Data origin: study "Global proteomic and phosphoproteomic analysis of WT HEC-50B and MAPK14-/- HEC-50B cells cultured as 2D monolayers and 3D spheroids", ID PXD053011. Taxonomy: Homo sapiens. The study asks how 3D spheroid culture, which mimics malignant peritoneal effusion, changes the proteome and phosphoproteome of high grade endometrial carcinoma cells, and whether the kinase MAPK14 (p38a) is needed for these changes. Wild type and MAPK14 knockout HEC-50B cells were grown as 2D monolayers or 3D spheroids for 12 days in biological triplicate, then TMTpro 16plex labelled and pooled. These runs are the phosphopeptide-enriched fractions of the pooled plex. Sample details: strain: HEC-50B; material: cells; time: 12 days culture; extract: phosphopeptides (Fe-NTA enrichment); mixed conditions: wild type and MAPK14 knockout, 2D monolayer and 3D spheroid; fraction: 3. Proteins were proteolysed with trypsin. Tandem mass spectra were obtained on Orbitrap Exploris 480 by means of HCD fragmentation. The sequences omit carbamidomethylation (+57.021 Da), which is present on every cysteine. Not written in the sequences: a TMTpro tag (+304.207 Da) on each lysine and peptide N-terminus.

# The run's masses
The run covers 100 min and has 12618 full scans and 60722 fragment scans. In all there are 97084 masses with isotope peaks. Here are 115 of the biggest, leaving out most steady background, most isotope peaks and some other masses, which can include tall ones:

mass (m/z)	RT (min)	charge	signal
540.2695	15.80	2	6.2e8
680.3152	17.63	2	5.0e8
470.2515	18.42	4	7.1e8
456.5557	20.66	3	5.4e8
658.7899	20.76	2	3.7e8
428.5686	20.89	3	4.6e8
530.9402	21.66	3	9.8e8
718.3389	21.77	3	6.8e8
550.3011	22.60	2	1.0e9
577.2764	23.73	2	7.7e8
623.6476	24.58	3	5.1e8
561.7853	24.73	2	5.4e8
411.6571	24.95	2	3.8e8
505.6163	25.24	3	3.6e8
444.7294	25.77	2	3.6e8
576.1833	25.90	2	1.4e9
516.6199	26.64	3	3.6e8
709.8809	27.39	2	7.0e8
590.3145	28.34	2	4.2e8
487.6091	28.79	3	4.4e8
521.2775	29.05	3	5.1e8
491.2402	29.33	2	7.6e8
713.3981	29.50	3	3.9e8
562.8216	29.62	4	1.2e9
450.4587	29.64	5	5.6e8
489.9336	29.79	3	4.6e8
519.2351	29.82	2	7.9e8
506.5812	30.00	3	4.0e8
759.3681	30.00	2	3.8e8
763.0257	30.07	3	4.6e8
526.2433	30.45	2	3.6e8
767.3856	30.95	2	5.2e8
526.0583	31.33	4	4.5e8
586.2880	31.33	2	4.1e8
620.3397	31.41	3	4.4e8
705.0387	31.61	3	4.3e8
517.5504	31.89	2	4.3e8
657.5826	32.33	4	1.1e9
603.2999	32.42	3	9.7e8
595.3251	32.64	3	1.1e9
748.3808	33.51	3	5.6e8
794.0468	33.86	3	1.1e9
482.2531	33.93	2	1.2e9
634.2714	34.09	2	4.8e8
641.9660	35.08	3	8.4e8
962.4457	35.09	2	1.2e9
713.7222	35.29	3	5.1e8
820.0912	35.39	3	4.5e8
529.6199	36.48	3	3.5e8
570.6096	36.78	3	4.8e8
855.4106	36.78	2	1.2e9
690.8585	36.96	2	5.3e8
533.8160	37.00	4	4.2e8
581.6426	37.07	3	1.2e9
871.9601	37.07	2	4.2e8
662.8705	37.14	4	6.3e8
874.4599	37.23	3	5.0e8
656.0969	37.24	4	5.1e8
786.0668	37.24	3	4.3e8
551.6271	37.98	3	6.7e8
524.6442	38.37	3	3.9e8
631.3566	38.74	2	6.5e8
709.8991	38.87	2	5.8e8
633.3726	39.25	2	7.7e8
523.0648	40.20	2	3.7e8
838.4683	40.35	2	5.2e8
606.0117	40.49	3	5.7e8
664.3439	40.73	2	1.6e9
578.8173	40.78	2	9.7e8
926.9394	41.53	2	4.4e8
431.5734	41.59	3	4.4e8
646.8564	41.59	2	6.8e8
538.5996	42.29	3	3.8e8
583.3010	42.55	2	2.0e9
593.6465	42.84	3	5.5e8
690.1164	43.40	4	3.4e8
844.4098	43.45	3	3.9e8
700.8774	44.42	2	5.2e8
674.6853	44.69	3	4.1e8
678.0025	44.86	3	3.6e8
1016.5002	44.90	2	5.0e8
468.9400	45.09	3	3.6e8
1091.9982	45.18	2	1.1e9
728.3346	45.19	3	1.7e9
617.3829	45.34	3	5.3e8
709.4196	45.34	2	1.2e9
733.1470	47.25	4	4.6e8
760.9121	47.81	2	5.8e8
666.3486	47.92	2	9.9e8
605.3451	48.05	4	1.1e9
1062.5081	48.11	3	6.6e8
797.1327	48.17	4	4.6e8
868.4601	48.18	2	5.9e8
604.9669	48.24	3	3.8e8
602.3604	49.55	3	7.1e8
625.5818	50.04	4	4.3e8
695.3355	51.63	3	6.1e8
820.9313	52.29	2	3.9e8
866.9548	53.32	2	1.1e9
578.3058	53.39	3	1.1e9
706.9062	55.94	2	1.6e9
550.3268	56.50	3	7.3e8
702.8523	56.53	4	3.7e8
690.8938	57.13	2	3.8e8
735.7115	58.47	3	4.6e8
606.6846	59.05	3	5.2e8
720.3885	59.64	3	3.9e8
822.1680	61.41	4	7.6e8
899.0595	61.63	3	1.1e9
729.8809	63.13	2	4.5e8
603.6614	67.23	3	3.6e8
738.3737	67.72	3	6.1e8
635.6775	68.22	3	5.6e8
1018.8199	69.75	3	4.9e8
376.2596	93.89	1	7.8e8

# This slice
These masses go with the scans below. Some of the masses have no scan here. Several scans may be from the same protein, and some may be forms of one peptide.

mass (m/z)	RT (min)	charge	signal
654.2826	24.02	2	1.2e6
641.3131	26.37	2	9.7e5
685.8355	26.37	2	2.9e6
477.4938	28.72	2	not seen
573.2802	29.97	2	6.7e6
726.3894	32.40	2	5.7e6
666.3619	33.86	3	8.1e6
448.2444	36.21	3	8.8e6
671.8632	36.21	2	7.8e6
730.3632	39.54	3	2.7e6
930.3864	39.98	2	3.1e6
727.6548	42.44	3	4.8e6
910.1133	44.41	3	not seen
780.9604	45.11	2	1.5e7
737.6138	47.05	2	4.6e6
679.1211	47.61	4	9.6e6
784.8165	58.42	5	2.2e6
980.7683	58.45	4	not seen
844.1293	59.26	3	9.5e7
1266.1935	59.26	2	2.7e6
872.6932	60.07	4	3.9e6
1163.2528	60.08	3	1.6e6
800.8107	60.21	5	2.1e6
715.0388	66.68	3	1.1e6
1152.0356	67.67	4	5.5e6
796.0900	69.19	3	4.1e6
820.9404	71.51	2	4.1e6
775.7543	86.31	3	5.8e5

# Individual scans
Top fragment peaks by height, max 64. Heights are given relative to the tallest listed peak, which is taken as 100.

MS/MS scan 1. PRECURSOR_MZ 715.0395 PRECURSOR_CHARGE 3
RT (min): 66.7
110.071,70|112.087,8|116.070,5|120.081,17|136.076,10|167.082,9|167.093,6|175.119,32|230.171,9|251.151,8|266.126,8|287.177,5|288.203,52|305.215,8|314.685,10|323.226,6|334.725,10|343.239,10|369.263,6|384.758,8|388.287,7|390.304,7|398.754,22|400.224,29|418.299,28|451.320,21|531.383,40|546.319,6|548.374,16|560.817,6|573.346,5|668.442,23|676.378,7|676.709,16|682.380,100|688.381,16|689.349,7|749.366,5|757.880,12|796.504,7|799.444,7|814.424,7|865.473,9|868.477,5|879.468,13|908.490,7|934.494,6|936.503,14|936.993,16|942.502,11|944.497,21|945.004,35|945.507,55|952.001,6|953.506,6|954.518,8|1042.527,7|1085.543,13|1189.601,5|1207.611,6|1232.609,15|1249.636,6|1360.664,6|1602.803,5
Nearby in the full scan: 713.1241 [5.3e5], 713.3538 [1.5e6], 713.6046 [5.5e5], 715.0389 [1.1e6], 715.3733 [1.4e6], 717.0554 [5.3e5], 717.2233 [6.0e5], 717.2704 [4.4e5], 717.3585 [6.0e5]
Peak identities:
175.12 y1+
288.20 y2+
573.35 y4+
287.18 y4++
799.44 y6+
400.22 y6++
418.30 b1+
531.38 b2+
668.44 b3+
334.73 b3++
796.50 b4+
398.75 b4++
1249.64 y10-H3PO4+
689.35 y11-H3PO4++
757.88 y12-H3PO4++
814.42 y13-H3PO4++
879.47 b12-H3PO4++
390.30 a1+
682.38 parent-H3PO4+++
251.15 int LH
266.13 int HQ
110.07 Imm-H
112.09 Imm-R-NH3
120.08 Imm-F
305.22 tag ion
Candidate sequences: {"LLHQFSFS(+79.97)PEREIR": "85%", "LLHQFS(+79.97)FSPEREIR": "10%"}

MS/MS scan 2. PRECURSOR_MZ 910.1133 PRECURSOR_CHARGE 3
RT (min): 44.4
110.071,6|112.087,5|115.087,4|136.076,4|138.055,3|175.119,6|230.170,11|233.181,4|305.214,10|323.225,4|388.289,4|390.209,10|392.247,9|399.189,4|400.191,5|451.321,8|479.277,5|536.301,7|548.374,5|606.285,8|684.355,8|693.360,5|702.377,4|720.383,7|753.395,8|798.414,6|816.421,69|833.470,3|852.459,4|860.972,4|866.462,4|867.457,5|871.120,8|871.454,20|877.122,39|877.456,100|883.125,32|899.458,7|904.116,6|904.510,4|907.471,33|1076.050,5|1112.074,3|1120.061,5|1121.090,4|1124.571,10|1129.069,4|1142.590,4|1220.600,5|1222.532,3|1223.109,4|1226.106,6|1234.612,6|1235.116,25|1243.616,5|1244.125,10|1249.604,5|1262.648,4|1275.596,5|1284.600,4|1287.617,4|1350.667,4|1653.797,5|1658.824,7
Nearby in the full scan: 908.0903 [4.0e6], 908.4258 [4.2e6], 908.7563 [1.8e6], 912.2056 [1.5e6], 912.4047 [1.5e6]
Peak identities:
175.12 y1+
390.21 y4+
606.29 y6+
816.42 y8+
1222.53 y11+
392.25 b1+
479.28 b2+
536.30 b3+
720.38 b5+
833.47 b6+
904.51 b7+
1262.65 b11+
753.40 b13++
798.41 y8-H2O+
899.46 y9-H3PO4+
1124.57 y11-H3PO4+
684.36 y13-H3PO4++
1076.05 y22-H3PO4++
702.38 b5-H2O+
907.47 b16-H3PO4++
877.12 parent-H3PO4+++
904.12 parent-NH3+++
112.09 Imm-R-NH3
305.21 tag ion
877.46 parent-H3PO4+++ M+1
Candidate sequences: {"SSGPSLAGTAESRPQT(+79.97)PLSEASGR isolated at M+1": "99%"}

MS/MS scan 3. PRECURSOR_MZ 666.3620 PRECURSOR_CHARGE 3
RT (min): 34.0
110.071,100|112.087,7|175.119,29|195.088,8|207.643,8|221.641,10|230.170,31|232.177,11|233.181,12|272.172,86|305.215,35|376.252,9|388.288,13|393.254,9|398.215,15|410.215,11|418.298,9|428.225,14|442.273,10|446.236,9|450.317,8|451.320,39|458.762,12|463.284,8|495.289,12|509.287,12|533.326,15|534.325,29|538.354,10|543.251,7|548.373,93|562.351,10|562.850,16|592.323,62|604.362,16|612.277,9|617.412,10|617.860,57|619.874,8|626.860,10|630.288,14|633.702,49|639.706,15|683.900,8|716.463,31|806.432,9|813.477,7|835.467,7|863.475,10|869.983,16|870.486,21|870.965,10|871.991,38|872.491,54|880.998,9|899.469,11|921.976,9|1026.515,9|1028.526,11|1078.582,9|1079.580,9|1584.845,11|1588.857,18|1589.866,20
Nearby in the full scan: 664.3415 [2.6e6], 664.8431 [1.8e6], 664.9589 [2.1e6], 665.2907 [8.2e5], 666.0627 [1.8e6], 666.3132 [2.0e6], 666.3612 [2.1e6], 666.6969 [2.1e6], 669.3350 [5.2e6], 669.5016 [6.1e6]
Peak identities:
451.32 y1+
548.37 y2+
716.46 y4+
376.25 b1+
463.28 b2+
534.33 b3+
458.76 b6++
509.29 b7++
592.32 b9-H3PO4++
633.70 parent-H3PO4+++
112.09 Imm-R-NH3
305.22 tag ion
Candidate sequences: {"ASAPERTPS(+79.97)PAPK": "98%"}

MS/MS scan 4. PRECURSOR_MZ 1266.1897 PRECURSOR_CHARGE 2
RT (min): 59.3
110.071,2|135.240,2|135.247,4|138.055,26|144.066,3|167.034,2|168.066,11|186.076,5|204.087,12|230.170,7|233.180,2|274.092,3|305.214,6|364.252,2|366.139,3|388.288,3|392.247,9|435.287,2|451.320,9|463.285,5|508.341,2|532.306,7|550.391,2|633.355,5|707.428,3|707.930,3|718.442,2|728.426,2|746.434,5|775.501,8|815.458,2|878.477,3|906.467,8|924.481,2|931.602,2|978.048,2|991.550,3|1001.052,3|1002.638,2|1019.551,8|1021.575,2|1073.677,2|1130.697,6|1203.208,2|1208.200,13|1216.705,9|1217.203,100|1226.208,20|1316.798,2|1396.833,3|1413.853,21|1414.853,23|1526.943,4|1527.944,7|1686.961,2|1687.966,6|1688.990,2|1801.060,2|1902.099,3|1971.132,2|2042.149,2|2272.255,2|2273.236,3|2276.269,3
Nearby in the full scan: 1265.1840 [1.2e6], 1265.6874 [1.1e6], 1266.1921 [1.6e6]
Peak identities:
451.32 y1+
550.39 y2+
775.50 y4+
931.60 y5+
1002.64 y6+
1073.68 y7+
1130.70 y8+
1316.80 y10+
1413.85 y11+
707.43 y11++
1526.94 y12+
1686.96 y13+
392.25 b1+
463.29 b2+
1396.83 y11-NH3+
532.31 b3-H3PO4+
633.36 b4-H3PO4+
746.43 b5-H3PO4+
906.47 b6-H3PO4+
1019.55 b7-H3PO4+
991.55 b17-H3PO4++
364.25 a1+
435.29 a2+
1216.71 parent-H3PO4++
305.21 tag ion
707.93 y11++ M+1
1217.20 parent-H3PO4++ M+1
1414.85 y11+ M+1
1527.94 y12+ M+1
1687.97 y13+ M+1
Candidate sequences: {"SAS(+79.97)TLCLPSVGAARPQVK isolated at M+1": "85%", "SAST(+79.97)LCLPSVGAARPQVK isolated at M+1": "10%"}

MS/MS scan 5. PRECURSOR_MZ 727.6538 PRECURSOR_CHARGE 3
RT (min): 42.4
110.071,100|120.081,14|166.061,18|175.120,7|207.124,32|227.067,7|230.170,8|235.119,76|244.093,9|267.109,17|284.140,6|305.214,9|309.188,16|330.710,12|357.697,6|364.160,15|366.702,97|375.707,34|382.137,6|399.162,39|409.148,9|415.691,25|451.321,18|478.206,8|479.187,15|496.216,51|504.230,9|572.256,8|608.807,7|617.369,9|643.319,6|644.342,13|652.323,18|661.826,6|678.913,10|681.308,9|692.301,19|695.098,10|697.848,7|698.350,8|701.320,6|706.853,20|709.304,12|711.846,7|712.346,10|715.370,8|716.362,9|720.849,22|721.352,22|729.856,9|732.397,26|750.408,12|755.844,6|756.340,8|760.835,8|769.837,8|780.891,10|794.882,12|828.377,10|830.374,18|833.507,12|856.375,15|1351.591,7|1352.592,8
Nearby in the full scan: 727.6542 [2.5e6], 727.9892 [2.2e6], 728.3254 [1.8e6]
Peak identities:
399.16 y3+
496.22 y4+
1351.59 y11+
830.37 b4+
415.69 b4++
769.84 b10++
244.09 y2-H2O+
382.14 y3-NH3+
478.21 y4-H2O+
479.19 y4-NH3+
617.37 b3-H3PO4+
309.19 b3-H3PO4++
732.40 b4-H3PO4+
366.70 b4-H3PO4++
608.81 b8-H3PO4++
652.32 b9-H3PO4++
692.30 b9-H2O++
720.85 b10-H3PO4++
760.84 b10-H2O++
207.12 int PH-CO
235.12 int PH
267.11 int HE
284.14 int PW
364.16 int PHE
709.30 int PWSNSH
110.07 Imm-H
120.08 Imm-F
305.21 tag ion
721.35 b10-H3PO4++ M+1
1352.59 y11+ M+1
Candidate sequences: {"RSS(+79.97)DPWSNSHFPHEN": "65%", "RS(+79.97)SDPWSNSHFPHEN": "30%"}

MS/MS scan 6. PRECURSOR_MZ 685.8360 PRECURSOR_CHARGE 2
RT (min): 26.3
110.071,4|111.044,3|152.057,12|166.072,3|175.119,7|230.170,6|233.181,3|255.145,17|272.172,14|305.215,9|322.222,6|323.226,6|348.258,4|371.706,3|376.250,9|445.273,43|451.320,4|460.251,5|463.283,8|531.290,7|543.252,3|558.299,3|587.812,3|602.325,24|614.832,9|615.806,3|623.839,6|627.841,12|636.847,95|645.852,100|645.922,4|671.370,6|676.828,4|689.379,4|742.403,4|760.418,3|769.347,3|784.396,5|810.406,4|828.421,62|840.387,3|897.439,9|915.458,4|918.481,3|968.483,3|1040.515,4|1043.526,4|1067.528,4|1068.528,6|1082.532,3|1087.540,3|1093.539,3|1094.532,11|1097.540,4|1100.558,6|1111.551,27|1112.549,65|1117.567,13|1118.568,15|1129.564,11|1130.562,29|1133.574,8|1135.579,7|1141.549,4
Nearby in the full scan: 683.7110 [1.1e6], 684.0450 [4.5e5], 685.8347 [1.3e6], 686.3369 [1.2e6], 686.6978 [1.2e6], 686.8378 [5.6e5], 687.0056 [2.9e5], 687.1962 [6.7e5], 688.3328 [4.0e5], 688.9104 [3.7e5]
Peak identities:
175.12 y1+
272.17 y2+
460.25 y4+
531.29 y5+
602.33 y6+
828.42 y8+
376.25 b1+
543.25 b2+
769.35 b4+
840.39 b5+
255.15 y2-NH3+
810.41 y8-H2O+
897.44 y9-H3PO4+
445.27 b2-H3PO4+
671.37 b4-H3PO4+
742.40 b5-H3PO4+
348.26 a1+
636.85 parent-H3PO4++
676.83 parent-H2O++
305.22 tag ion
Candidate sequences: {"AS(+79.97)PEAASTPR": "99%"}

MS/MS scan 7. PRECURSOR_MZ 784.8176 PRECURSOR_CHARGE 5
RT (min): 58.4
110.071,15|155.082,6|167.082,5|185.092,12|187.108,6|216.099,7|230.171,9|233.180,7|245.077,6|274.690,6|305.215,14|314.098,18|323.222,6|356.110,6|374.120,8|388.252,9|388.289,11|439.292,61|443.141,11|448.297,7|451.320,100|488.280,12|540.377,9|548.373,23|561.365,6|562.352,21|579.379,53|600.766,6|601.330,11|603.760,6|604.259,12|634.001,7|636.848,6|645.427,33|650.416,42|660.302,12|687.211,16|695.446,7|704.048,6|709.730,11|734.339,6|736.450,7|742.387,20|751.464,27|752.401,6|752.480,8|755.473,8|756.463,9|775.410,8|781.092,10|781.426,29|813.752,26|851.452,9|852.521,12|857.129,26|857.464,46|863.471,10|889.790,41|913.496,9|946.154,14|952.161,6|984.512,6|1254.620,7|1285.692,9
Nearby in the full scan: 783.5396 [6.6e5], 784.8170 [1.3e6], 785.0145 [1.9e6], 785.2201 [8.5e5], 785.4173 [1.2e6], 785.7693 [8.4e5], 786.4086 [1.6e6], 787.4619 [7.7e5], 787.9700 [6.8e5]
Peak identities:
451.32 y1+
579.38 y2+
650.42 y3+
751.46 y4+
852.52 y5+
488.28 b3++
601.33 b5++
636.85 b6++
634.00 b12+++
704.05 b14+++
742.39 b15+++
775.41 b16+++
813.75 b17+++
851.45 b18+++
889.79 b19+++
561.37 y2-H2O+
562.35 y2-NH3+
439.29 b3-H3PO4++
187.11 int VS
216.10 int NT
305.22 tag ion
Candidate sequences: {"KAS(+79.97)PEAASTPRDPIDVDLDVSNTTTAQK": "99%"}

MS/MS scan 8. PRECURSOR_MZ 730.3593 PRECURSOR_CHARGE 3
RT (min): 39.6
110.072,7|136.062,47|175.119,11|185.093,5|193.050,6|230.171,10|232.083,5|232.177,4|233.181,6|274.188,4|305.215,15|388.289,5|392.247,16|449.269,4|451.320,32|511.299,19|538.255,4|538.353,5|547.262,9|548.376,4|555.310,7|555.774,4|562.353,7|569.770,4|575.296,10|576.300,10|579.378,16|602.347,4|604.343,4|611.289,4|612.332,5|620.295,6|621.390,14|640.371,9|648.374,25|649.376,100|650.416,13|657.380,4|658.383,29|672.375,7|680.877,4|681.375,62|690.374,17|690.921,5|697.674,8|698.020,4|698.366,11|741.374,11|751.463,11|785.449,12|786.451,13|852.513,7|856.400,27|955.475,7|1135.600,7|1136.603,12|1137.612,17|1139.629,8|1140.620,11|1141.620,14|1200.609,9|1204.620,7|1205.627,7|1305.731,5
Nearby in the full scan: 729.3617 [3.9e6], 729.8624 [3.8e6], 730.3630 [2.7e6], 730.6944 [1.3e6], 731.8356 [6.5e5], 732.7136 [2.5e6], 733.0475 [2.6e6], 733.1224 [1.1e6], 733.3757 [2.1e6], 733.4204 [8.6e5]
Peak identities:
451.32 y1+
579.38 y2+
650.42 y3+
751.46 y4+
852.51 y5+
392.25 b1+
555.31 b2+
612.33 b3+
741.37 b4+
856.40 b5+
955.48 b6+
562.35 y2-NH3+
305.22 tag ion
Candidate sequences: {"SYGEDVS(+79.97)NTTTAQK": "90%", "SYGEDVSNT(+79.97)TTAQK": "5%"}

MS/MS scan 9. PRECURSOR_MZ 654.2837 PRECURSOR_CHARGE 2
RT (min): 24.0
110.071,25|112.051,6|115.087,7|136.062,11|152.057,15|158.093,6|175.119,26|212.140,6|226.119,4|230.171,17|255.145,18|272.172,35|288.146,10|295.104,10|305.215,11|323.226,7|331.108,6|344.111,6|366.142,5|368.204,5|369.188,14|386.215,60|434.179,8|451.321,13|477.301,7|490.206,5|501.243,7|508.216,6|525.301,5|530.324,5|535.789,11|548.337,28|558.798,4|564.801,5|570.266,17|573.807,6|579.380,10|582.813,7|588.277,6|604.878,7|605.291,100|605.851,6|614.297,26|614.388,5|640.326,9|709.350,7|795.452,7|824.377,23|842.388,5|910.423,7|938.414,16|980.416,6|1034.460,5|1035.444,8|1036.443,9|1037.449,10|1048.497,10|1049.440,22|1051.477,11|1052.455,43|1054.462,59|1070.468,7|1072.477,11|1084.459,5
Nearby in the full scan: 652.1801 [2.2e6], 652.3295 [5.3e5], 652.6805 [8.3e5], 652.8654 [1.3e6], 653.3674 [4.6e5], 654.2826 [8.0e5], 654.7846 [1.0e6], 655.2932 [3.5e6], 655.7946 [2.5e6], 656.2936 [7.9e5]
Peak identities:
175.12 y1+
272.17 y2+
386.22 y3+
501.24 y4+
525.30 b2+
640.33 b3+
158.09 y1-NH3+
255.15 y2-NH3+
368.20 y3-H2O+
369.19 y3-NH3+
570.27 y5-H3PO4+
709.35 b4-H3PO4+
824.38 b5-H3PO4+
938.41 b6-H3PO4+
605.29 parent-H3PO4++
305.22 tag ion
Candidate sequences: {"GYDS(+79.97)DNPR": "99%"}

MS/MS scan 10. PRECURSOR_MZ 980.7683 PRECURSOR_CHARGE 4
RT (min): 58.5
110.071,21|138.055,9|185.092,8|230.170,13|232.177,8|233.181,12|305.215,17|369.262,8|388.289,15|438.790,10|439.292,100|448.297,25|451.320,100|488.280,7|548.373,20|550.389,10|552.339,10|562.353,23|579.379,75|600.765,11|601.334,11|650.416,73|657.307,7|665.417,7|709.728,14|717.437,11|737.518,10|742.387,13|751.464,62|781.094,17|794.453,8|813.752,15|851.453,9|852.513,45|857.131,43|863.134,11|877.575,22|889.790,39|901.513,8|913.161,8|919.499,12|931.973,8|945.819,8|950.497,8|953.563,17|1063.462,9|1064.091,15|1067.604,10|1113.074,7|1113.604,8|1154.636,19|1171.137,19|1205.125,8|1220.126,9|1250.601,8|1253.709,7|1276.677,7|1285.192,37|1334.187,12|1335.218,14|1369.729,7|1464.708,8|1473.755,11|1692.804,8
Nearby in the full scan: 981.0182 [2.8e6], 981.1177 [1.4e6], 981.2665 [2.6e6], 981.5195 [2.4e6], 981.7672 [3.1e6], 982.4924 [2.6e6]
The same neutral mass as scan 7, in a different charge state and at about the same time. The peaks in common include scan 7's b17+++, b18+++, b19+++, y1+, y2+, y3+, y4+ and y5+.
Peak identities:
451.32 y1+
579.38 y2+
650.42 y3+
751.46 y4+
852.51 y5+
953.56 y6+
1067.60 y7+
1154.64 y8+
1253.71 y9+
737.52 b1+
369.26 b1++
488.28 b3++
601.33 b5++
950.50 b12++
1113.07 b15++
742.39 b15+++
1220.13 b17++
813.75 b17+++
1276.68 b18++
851.45 b18+++
1334.19 b19++
889.79 b19+++
562.35 y2-NH3+
877.58 b3-H3PO4+
439.29 b3-H3PO4++
552.34 b5-H3PO4++
901.51 b12-H3PO4++
1064.09 b15-H3PO4++
1171.14 b17-H3PO4++
1285.19 b19-H3PO4++
305.22 tag ion
Candidate sequences: {"KAS(+79.97)PEAASTPRDPIDVDLDVSNTTTAQK": "99%"}

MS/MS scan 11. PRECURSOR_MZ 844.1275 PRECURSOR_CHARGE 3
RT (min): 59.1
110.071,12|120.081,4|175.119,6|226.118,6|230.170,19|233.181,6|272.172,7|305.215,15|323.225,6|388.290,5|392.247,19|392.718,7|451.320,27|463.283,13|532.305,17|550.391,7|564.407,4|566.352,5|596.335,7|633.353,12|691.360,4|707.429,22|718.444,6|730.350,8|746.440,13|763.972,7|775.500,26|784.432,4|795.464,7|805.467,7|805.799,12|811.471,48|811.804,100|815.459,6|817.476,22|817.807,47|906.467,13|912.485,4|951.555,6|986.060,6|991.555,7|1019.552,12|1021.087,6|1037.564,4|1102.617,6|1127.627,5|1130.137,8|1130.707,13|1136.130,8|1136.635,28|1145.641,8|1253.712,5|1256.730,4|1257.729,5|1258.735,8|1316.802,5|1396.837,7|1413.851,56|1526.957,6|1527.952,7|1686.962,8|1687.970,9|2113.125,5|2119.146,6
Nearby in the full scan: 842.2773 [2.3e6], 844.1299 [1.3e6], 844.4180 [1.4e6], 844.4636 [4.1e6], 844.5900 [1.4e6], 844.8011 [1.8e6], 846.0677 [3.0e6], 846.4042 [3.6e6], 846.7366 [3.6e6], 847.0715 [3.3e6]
Peak identities:
451.32 y1+
550.39 y2+
775.50 y4+
1130.71 y8+
1316.80 y10+
1413.85 y11+
707.43 y11++
763.97 y12++
1686.96 y13+
392.25 b1+
463.28 b2+
1396.84 y11-NH3+
1021.09 y17-H3PO4++
532.31 b3-H3PO4+
633.35 b4-H3PO4+
746.44 b5-H3PO4+
906.47 b6-H3PO4+
1019.55 b7-H3PO4+
991.56 b17-H3PO4++
811.47 parent-H3PO4+++
226.12 int PQ
305.22 tag ion
811.80 parent-H3PO4+++ M+1
1687.97 y13+ M+1
Candidate sequences: {"SAS(+79.97)TLCLPSVGAARPQVK": "80%", "SAST(+79.97)LCLPSVGAARPQVK": "20%"}

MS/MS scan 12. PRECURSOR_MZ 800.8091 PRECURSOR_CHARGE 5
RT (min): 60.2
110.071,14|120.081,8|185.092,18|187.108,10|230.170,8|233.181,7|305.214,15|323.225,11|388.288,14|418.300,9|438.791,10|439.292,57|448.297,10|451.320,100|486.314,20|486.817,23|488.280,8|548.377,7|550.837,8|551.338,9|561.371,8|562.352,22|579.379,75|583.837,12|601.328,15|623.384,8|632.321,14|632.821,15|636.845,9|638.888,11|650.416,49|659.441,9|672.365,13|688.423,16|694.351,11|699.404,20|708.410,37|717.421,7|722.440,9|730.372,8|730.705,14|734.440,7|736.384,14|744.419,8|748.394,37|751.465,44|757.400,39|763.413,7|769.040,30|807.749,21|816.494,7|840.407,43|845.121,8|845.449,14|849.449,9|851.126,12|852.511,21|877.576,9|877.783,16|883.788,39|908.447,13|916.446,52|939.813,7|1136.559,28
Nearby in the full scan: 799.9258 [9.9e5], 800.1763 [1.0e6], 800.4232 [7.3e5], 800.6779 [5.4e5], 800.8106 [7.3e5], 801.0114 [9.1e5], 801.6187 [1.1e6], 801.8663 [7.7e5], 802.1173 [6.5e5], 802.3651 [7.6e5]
Relative to scan 7, this peptide measures about 79.96 Da heavier. Recurring here: that scan's b3++, b5++, b6++, y1+, y2+, y3+, y4+ and y5+. Shifted by that mass, divided by the ion's charge: that scan's b14+++ to 730.71, b15+++ to 769.04, b17+++ to 840.41, b19+++ to 916.45.
Peak identities:
451.32 y1+
579.38 y2+
650.42 y3+
751.47 y4+
852.51 y5+
488.28 b3++
601.33 b5++
636.85 b6++
672.37 b7++
730.71 b14+++
769.04 b15+++
840.41 b17+++
916.45 b19+++
561.37 y2-H2O+
562.35 y2-NH3+
734.44 y4-NH3+
877.58 b3-H3PO4+
439.29 b3-H3PO4++
757.40 b9-H3PO4++
187.11 int VS
694.35 int PRDPID
305.21 tag ion
Candidate sequences: {"KAS(+79.97)PEAAST(+79.97)PRDPIDVDLDVSNTTTAQK": "80%", "KAS(+79.97)PEAAS(+79.97)TPRDPIDVDLDVSNTTTAQK": "10%"}

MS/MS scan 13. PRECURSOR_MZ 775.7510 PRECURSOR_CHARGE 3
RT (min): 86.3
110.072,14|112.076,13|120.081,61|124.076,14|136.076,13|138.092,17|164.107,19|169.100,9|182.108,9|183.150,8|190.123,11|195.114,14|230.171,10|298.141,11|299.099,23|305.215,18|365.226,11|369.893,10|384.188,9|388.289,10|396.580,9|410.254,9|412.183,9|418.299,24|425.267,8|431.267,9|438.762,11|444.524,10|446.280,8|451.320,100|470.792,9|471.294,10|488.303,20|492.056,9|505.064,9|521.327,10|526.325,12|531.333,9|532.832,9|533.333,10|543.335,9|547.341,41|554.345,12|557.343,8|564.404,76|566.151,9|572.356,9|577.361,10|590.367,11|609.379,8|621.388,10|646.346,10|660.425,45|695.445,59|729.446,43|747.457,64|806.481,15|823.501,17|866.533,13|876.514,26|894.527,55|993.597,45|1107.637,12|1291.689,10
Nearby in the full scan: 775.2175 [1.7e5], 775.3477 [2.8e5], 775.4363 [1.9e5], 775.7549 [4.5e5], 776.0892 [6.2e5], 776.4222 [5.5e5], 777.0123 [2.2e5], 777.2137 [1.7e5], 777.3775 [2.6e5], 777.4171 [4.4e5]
Peak identities:
451.32 y1+
564.40 y2+
695.45 y3+
823.50 y4+
418.30 b1+
547.34 b2+
660.43 b3+
747.46 b4+
894.53 b5+
993.60 b6+
1107.64 b7+
806.48 y4-NH3+
729.45 b4-H2O+
876.51 b5-H2O+
1291.69 b9-H3PO4+
866.53 a5+
120.08 Imm-F
305.22 tag ion
Candidate sequences: {"LELSFVNS(+79.97)DLQMLK": "99%"}

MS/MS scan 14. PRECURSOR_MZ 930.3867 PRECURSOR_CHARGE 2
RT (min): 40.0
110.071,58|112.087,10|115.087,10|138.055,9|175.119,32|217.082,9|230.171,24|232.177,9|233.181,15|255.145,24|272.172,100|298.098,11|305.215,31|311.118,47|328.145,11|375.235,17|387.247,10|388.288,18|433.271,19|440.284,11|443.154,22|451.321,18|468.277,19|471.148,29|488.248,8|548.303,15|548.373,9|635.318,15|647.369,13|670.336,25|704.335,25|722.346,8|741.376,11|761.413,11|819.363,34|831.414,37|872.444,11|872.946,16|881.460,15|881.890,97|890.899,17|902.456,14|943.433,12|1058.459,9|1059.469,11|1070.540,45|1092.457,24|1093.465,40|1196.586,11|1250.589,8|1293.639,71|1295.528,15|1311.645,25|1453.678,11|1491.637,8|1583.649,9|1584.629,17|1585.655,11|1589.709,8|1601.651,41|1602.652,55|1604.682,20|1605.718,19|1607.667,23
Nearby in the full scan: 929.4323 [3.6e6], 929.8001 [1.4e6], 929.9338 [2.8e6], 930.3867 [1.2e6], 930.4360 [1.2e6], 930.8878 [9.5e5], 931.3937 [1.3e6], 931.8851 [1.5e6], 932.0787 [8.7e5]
Peak identities:
175.12 y1+
272.17 y2+
488.25 y4+
635.32 y5+
468.28 b1+
670.34 b3+
741.38 b4+
943.43 b6+
1058.46 b7+
255.15 y2-NH3+
704.34 y6-H3PO4+
819.36 y7-H3PO4+
1092.46 y10-H3PO4+
440.28 a1+
112.09 Imm-R-NH3
305.22 tag ion
1059.47 b7+ M+1
Candidate sequences: {"YSDASDDS(+79.97)FSEPR": "99%"}

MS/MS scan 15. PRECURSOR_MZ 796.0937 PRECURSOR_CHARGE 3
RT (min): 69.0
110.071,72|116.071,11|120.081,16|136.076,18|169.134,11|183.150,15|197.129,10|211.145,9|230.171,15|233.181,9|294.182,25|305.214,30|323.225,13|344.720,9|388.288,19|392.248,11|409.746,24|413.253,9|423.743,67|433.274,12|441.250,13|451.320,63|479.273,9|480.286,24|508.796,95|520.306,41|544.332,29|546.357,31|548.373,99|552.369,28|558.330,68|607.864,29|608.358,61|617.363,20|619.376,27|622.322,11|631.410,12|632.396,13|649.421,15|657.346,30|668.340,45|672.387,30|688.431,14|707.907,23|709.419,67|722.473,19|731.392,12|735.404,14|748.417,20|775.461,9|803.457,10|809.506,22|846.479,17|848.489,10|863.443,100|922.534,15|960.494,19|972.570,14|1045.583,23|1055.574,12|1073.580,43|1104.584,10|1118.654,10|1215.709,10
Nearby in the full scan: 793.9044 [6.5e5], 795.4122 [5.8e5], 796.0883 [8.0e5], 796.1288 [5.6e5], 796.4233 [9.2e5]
Peak identities:
451.32 y1+
548.37 y2+
657.35 y9++
392.25 b1+
520.31 b2+
619.38 b3+
748.42 b4+
863.44 b5+
960.49 b6+
1073.58 b7+
631.41 y3-H3PO4+
688.43 y4-H3PO4+
344.72 y4-H3PO4++
775.46 y5-H3PO4+
922.53 y6-H3PO4+
1118.65 y8-H3PO4+
1215.71 y9-H3PO4+
608.36 y9-H3PO4++
731.39 b4-NH3+
1055.57 b7-H2O+
1045.58 a7+
294.18 int PPV
441.25 int PPVF
120.08 Imm-F
305.21 tag ion
Candidate sequences: {"SQVEDPLPPVFSGT(+79.97)PK": "85%", "SQVEDPLPPVFS(+79.97)GTPK": "15%"}

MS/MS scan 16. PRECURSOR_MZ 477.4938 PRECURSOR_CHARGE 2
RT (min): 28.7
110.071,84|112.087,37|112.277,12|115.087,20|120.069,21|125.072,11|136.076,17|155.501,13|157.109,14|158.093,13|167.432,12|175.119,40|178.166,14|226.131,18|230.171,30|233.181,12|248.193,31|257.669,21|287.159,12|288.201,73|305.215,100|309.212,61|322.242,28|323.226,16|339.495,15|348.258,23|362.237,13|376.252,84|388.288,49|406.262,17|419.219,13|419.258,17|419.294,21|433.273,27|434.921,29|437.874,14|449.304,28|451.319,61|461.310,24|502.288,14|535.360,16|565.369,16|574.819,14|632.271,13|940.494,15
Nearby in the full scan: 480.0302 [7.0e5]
Peak identities: -
Candidate sequences: no confident match

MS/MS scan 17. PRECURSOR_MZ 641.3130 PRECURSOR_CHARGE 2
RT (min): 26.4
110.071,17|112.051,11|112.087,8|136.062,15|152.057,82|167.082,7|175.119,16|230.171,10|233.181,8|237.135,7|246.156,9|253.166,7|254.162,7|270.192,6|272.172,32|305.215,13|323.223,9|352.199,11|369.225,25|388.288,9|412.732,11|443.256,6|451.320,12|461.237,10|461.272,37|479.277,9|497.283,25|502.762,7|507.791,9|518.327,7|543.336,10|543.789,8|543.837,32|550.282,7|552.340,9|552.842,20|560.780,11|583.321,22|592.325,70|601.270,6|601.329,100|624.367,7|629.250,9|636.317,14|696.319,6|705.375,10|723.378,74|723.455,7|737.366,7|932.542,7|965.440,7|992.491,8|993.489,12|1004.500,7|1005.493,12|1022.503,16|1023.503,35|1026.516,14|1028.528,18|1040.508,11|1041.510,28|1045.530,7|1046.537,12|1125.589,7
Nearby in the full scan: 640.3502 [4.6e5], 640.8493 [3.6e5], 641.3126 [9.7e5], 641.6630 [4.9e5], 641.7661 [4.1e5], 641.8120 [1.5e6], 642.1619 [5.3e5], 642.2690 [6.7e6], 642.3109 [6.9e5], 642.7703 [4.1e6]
Peak identities:
272.17 y2+
369.23 y3+
497.28 y4+
723.38 y6+
254.16 y2-H2O+
352.20 y3-NH3+
705.38 y6-H2O+
461.27 b2-H3PO4+
592.33 parent-H3PO4++
112.09 Imm-R-NH3
305.22 tag ion
Candidate sequences: {"SS(+79.97)PEQPRP": "90%", "S(+79.97)SPEQPRP": "5%"}

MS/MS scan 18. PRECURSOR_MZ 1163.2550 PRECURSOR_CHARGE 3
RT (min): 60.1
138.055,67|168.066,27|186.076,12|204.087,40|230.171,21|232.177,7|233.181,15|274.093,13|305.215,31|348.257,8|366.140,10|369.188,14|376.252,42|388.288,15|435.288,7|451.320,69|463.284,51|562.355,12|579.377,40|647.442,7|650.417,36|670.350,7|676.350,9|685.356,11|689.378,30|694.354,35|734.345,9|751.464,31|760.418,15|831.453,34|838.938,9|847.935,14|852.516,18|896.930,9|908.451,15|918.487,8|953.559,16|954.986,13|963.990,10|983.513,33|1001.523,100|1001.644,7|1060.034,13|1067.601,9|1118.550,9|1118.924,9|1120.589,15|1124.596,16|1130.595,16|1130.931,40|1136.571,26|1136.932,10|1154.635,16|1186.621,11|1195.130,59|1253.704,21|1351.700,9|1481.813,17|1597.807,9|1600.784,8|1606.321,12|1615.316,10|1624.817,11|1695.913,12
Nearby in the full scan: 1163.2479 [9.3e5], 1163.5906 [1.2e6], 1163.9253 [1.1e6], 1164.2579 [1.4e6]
Compared with scan 10, this peptide measures about 432.30 Da lighter. Shared peaks include that scan's y2+, y3+, y4+, y5+, y6+, y7+, y8+ and y9+. Shifted by that mass, divided by the ion's charge: that scan's b12++ to 734.35 (b11++ here), b15++ to 896.93 (b14++ here).
Peak identities:
451.32 y1+
579.38 y2+
650.42 y3+
751.46 y4+
852.52 y5+
953.56 y6+
1067.60 y7+
1154.64 y8+
1253.70 y9+
1481.81 y11+
1695.91 y13+
1195.13 y19++
376.25 b1+
463.28 b2+
689.38 b4+
760.42 b5+
831.45 b6+
918.49 b7+
734.35 b11++
896.93 b14++
562.36 y2-NH3+
1351.70 y10-NH3+
676.35 y10-NH3++
1060.03 y17-NH3++
1186.62 y19-NH3++
1001.52 b8-H3PO4+
685.36 b11-H3PO4++
847.94 b14-H3PO4++
954.99 b16-H3PO4++
348.26 a1+
435.29 a2+
1130.60 parent-H3PO4+++
369.19 int PRD
694.35 int PRDPID
305.22 tag ion
1130.93 parent-H3PO4+++ M+1
Candidate sequences: {"ASPEAAST(+79.97)PRDPIDVDLDVSNTTTAQK": "99%"}

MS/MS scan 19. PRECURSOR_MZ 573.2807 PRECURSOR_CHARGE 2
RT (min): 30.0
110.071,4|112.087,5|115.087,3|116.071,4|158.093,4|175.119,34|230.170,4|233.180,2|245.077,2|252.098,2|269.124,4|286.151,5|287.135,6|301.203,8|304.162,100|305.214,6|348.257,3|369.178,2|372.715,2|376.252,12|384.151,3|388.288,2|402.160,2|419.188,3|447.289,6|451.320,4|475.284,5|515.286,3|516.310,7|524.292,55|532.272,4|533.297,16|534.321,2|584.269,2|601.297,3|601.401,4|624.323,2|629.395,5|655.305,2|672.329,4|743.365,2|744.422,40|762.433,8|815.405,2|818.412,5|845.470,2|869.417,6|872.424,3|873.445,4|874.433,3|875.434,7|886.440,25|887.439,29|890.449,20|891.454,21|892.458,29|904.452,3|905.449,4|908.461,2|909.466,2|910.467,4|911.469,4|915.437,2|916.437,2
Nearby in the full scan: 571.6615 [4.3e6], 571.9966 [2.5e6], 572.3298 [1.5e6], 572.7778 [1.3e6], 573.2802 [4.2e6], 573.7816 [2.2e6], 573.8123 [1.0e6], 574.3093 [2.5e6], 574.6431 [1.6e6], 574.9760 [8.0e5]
Peak identities:
175.12 y1+
304.16 y2+
419.19 y3+
532.27 y4+
376.25 b1+
447.29 b2+
158.09 y1-NH3+
286.15 y2-H2O+
287.14 y2-NH3+
402.16 y3-NH3+
601.30 y5-H3PO4+
672.33 y6-H3PO4+
516.31 b3-H3PO4+
629.40 b4-H3PO4+
744.42 b5-H3PO4+
348.26 a1+
524.29 parent-H3PO4++
245.08 int DE
112.09 Imm-R-NH3
305.21 tag ion
Candidate sequences: {"AAS(+79.97)LDER": "99%"}

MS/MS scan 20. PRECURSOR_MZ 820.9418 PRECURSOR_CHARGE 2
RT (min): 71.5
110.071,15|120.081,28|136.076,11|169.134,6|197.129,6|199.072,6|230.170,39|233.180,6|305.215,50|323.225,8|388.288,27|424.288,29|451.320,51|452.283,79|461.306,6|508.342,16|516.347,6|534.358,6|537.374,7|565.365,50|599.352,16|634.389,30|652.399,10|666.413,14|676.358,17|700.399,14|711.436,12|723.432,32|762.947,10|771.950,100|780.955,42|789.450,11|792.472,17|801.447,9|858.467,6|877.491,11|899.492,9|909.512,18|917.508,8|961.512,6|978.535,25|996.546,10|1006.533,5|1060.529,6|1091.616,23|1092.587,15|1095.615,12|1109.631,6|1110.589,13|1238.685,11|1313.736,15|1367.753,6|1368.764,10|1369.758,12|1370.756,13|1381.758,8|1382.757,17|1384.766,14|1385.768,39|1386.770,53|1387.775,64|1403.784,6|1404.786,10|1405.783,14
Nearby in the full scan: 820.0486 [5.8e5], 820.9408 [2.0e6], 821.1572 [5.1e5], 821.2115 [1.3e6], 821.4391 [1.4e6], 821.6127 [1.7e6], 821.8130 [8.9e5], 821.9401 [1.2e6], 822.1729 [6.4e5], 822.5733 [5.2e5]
Peak identities:
451.32 y1+
666.41 y3+
723.43 y4+
909.51 y5+
452.28 b1+
565.37 b2+
1091.62 y7-H3PO4+
634.39 b3-H3PO4+
877.49 b5-H3PO4+
978.54 b6-H3PO4+
1092.59 b7-H3PO4+
424.29 a1+
537.37 a2+
771.95 parent-H3PO4++
120.08 Imm-F
305.22 tag ion
Candidate sequences: {"FLS(+79.97)WGTNK": "99%"}

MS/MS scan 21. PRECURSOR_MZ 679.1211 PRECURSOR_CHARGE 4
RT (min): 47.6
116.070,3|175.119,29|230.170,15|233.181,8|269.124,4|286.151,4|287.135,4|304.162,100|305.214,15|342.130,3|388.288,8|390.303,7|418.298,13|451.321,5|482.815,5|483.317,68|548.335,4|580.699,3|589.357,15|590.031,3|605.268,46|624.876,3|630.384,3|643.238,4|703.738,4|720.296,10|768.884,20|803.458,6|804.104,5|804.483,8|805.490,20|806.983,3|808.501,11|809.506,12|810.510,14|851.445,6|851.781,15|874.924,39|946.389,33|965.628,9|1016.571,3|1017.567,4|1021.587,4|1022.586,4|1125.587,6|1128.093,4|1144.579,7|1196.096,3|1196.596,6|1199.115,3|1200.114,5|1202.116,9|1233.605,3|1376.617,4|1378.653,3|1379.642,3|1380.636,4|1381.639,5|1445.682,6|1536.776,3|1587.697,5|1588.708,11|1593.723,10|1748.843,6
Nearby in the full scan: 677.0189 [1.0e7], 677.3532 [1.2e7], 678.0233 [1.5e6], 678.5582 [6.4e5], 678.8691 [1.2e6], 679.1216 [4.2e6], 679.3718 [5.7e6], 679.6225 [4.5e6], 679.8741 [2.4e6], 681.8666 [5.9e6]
Peak identities:
175.12 y1+
304.16 y2+
605.27 y4+
720.30 y5+
946.39 y7+
768.88 y10++
1748.84 y12+
874.92 y12++
418.30 b1+
965.63 b3+
483.32 b3++
589.36 b5++
624.88 b6++
590.03 b8+++
703.74 b11+++
804.10 b13+++
286.15 y2-H2O+
287.14 y2-NH3+
390.30 a1+
342.13 int PED
548.34 int KD
643.24 int PEDWD
803.46 int PDASK
305.21 tag ion
Candidate sequences: {"IKDPDASKPEDWDER": "99%"}

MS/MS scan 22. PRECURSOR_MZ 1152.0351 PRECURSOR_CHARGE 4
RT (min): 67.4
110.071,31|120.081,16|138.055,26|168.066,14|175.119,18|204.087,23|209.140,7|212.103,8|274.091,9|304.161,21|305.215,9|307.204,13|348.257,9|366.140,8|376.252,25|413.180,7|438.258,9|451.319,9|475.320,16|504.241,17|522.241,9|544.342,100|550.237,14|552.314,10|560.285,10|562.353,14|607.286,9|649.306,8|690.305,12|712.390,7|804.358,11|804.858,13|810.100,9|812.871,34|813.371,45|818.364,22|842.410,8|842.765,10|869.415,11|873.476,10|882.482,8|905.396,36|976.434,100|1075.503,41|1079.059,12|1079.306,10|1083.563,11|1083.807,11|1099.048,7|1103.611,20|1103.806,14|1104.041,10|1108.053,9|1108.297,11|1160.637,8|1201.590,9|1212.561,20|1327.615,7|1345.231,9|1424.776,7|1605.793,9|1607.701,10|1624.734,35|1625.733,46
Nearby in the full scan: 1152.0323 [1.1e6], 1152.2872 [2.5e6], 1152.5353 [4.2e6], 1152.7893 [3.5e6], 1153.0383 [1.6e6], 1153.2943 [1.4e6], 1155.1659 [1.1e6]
Peak identities:
175.12 y1+
304.16 y2+
504.24 y4+
690.31 y6+
818.36 y8+
905.40 y9+
976.43 y10+
1075.50 y11+
1212.56 y12+
1624.73 y16+
812.87 y16++
869.42 y17++
1625.73 y30++
376.25 b1+
475.32 b2+
1201.59 b8+
1607.70 y16-NH3+
804.36 y16-NH3++
544.34 b3-H3PO4+
438.26 b6-H3PO4++
1103.61 b8-H3PO4+
552.31 b8-H3PO4++
1160.64 b9-H3PO4+
348.26 a1+
212.10 int PN
413.18 int PNSN
550.24 int PNSNH
560.29 int PPHLD
649.31 int PNSNHV
110.07 Imm-H
120.08 Imm-F
305.22 tag ion
804.86 y16-NH3++ M+1
813.37 y16++ M+1
Candidate sequences: {"AVS(+79.97)PPHLDGPPS(+79.97)PRS(+79.97)PVIGSEVFLPNSNHVASGAGEAEER": "40%", "AVS(+79.97)PPHLDGPPSPRS(+79.97)PVIGS(+79.97)EVFLPNSNHVASGAGEAEER": "20%", "AVS(+79.97)PPHLDGPPS(+79.97)PRSPVIGS(+79.97)EVFLPNSNHVASGAGEAEER": "15%"}

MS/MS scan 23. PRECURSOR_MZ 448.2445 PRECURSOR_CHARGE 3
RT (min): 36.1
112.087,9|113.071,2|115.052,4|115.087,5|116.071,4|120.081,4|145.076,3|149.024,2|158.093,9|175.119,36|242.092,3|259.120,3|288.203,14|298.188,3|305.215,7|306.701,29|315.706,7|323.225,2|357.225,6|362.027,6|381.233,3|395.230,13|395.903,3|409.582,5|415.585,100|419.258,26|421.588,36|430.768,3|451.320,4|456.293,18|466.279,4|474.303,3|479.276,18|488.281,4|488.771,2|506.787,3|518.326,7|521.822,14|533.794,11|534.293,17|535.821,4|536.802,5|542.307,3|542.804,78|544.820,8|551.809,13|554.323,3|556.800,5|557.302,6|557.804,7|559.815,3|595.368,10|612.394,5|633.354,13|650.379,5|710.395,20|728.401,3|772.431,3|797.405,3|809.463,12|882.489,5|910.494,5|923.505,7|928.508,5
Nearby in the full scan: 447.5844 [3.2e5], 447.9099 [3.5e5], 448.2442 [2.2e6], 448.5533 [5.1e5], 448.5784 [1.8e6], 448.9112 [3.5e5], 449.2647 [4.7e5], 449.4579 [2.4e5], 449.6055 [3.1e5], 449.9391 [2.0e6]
Peak identities:
175.12 y1+
288.20 y2+
419.26 b1+
518.33 b2+
633.35 b3+
395.23 b4++
158.09 y1-NH3+
357.23 y3-H3PO4+
456.29 y4-H3PO4+
612.39 y5-H3PO4+
306.70 y5-H3PO4++
772.43 b4-NH3+
479.28 b6-H3PO4++
535.82 b7-H3PO4++
415.59 parent-H3PO4+++
112.09 Imm-R-NH3
305.22 tag ion
Candidate sequences: {"NVDRVS(+79.97)IR": "99%"}

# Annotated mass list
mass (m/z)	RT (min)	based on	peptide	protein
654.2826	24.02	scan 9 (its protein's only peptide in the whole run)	GYDS(+79.97)DNPR	MMUT (rests on one peptide)
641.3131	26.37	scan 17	SS(+79.97)PEQPRP (site uncertain)	PML
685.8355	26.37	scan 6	AS(+79.97)PEAASTPR	PML
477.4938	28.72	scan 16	unknown	-
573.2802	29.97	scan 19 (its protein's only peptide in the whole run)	AAS(+79.97)LDER	SPEG (rests on one peptide)
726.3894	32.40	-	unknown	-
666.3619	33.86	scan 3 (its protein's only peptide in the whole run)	ASAPERTPS(+79.97)PAPK	NSUN5P2 (or a close relative) (rests on one peptide)
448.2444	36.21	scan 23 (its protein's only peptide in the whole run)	NVDRVS(+79.97)IR	PIGR (rests on one peptide)
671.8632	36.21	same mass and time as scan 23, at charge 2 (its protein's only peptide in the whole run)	NVDRVS(+79.97)IR	PIGR (rests on one peptide)
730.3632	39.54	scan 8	SYGEDVS(+79.97)NTTTAQK (site uncertain)	PML
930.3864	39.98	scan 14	YSDASDDS(+79.97)FSEPR	CTPS2
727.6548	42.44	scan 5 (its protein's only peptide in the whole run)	RSS(+79.97)DPWSNSHFPHEN (site uncertain)	TMEM131 (rests on one peptide)
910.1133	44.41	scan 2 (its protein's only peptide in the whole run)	SSGPSLAGTAESRPQT(+79.97)PLSEASGR isolated at M+1	SPEG (rests on one peptide)
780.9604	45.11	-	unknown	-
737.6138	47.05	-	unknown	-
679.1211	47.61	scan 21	IKDPDASKPEDWDER	CALR
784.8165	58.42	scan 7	KAS(+79.97)PEAASTPRDPIDVDLDVSNTTTAQK	a variant or close relative of PML
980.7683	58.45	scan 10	KAS(+79.97)PEAASTPRDPIDVDLDVSNTTTAQK	a variant or close relative of PML
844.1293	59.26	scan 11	SAS(+79.97)TLCLPSVGAARPQVK (site uncertain)	RHPN2 (or a close relative)
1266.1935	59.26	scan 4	SAS(+79.97)TLCLPSVGAARPQVK isolated at M+1 (site uncertain)	RHPN2 (or a close relative)
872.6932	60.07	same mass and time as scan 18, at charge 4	ASPEAAST(+79.97)PRDPIDVDLDVSNTTTAQK	a variant or close relative of PML
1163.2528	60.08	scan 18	ASPEAAST(+79.97)PRDPIDVDLDVSNTTTAQK	a variant or close relative of PML
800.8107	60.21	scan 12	KAS(+79.97)PEAAST(+79.97)PRDPIDVDLDVSNTTTAQK (site uncertain)	a variant or close relative of PML
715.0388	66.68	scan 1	LLHQFSFS(+79.97)PEREIR (site uncertain)	ANAPC2
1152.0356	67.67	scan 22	AVS(+79.97)PPHLDGPPS(+79.97)PRS(+79.97)PVIGSEVFLPNSNHVASGAGEAEER (only a guess)	PML, if the peptide is right
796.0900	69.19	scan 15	SQVEDPLPPVFSGT(+79.97)PK (site uncertain)	MAPK7
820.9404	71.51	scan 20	FLS(+79.97)WGTNK	RHPN2 (or a close relative)
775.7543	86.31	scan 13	LELSFVNS(+79.97)DLQMLK	RHPN2

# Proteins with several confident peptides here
- Scans 2 and 19: 2 peptides of Striated muscle preferentially expressed protein kinase (SPEG, Q15772). These scans cover residues 360-383 and 474-480 of its 3267 residues.
- Scans 4, 11, 13 and 20: 3 peptides of Rhophilin-2 (RHPN2, Q8IUC4). These scans cover residues 75-88, 640-647 and 652-669 of its 686 residues. 2 of the peptides could also come from a close relative.
- Scans 6, 7, 8, 10, 12, 17 and 18: 5 peptides of Protein PML (PML, P29590) or of its close relatives. Scan 22 may belong here too.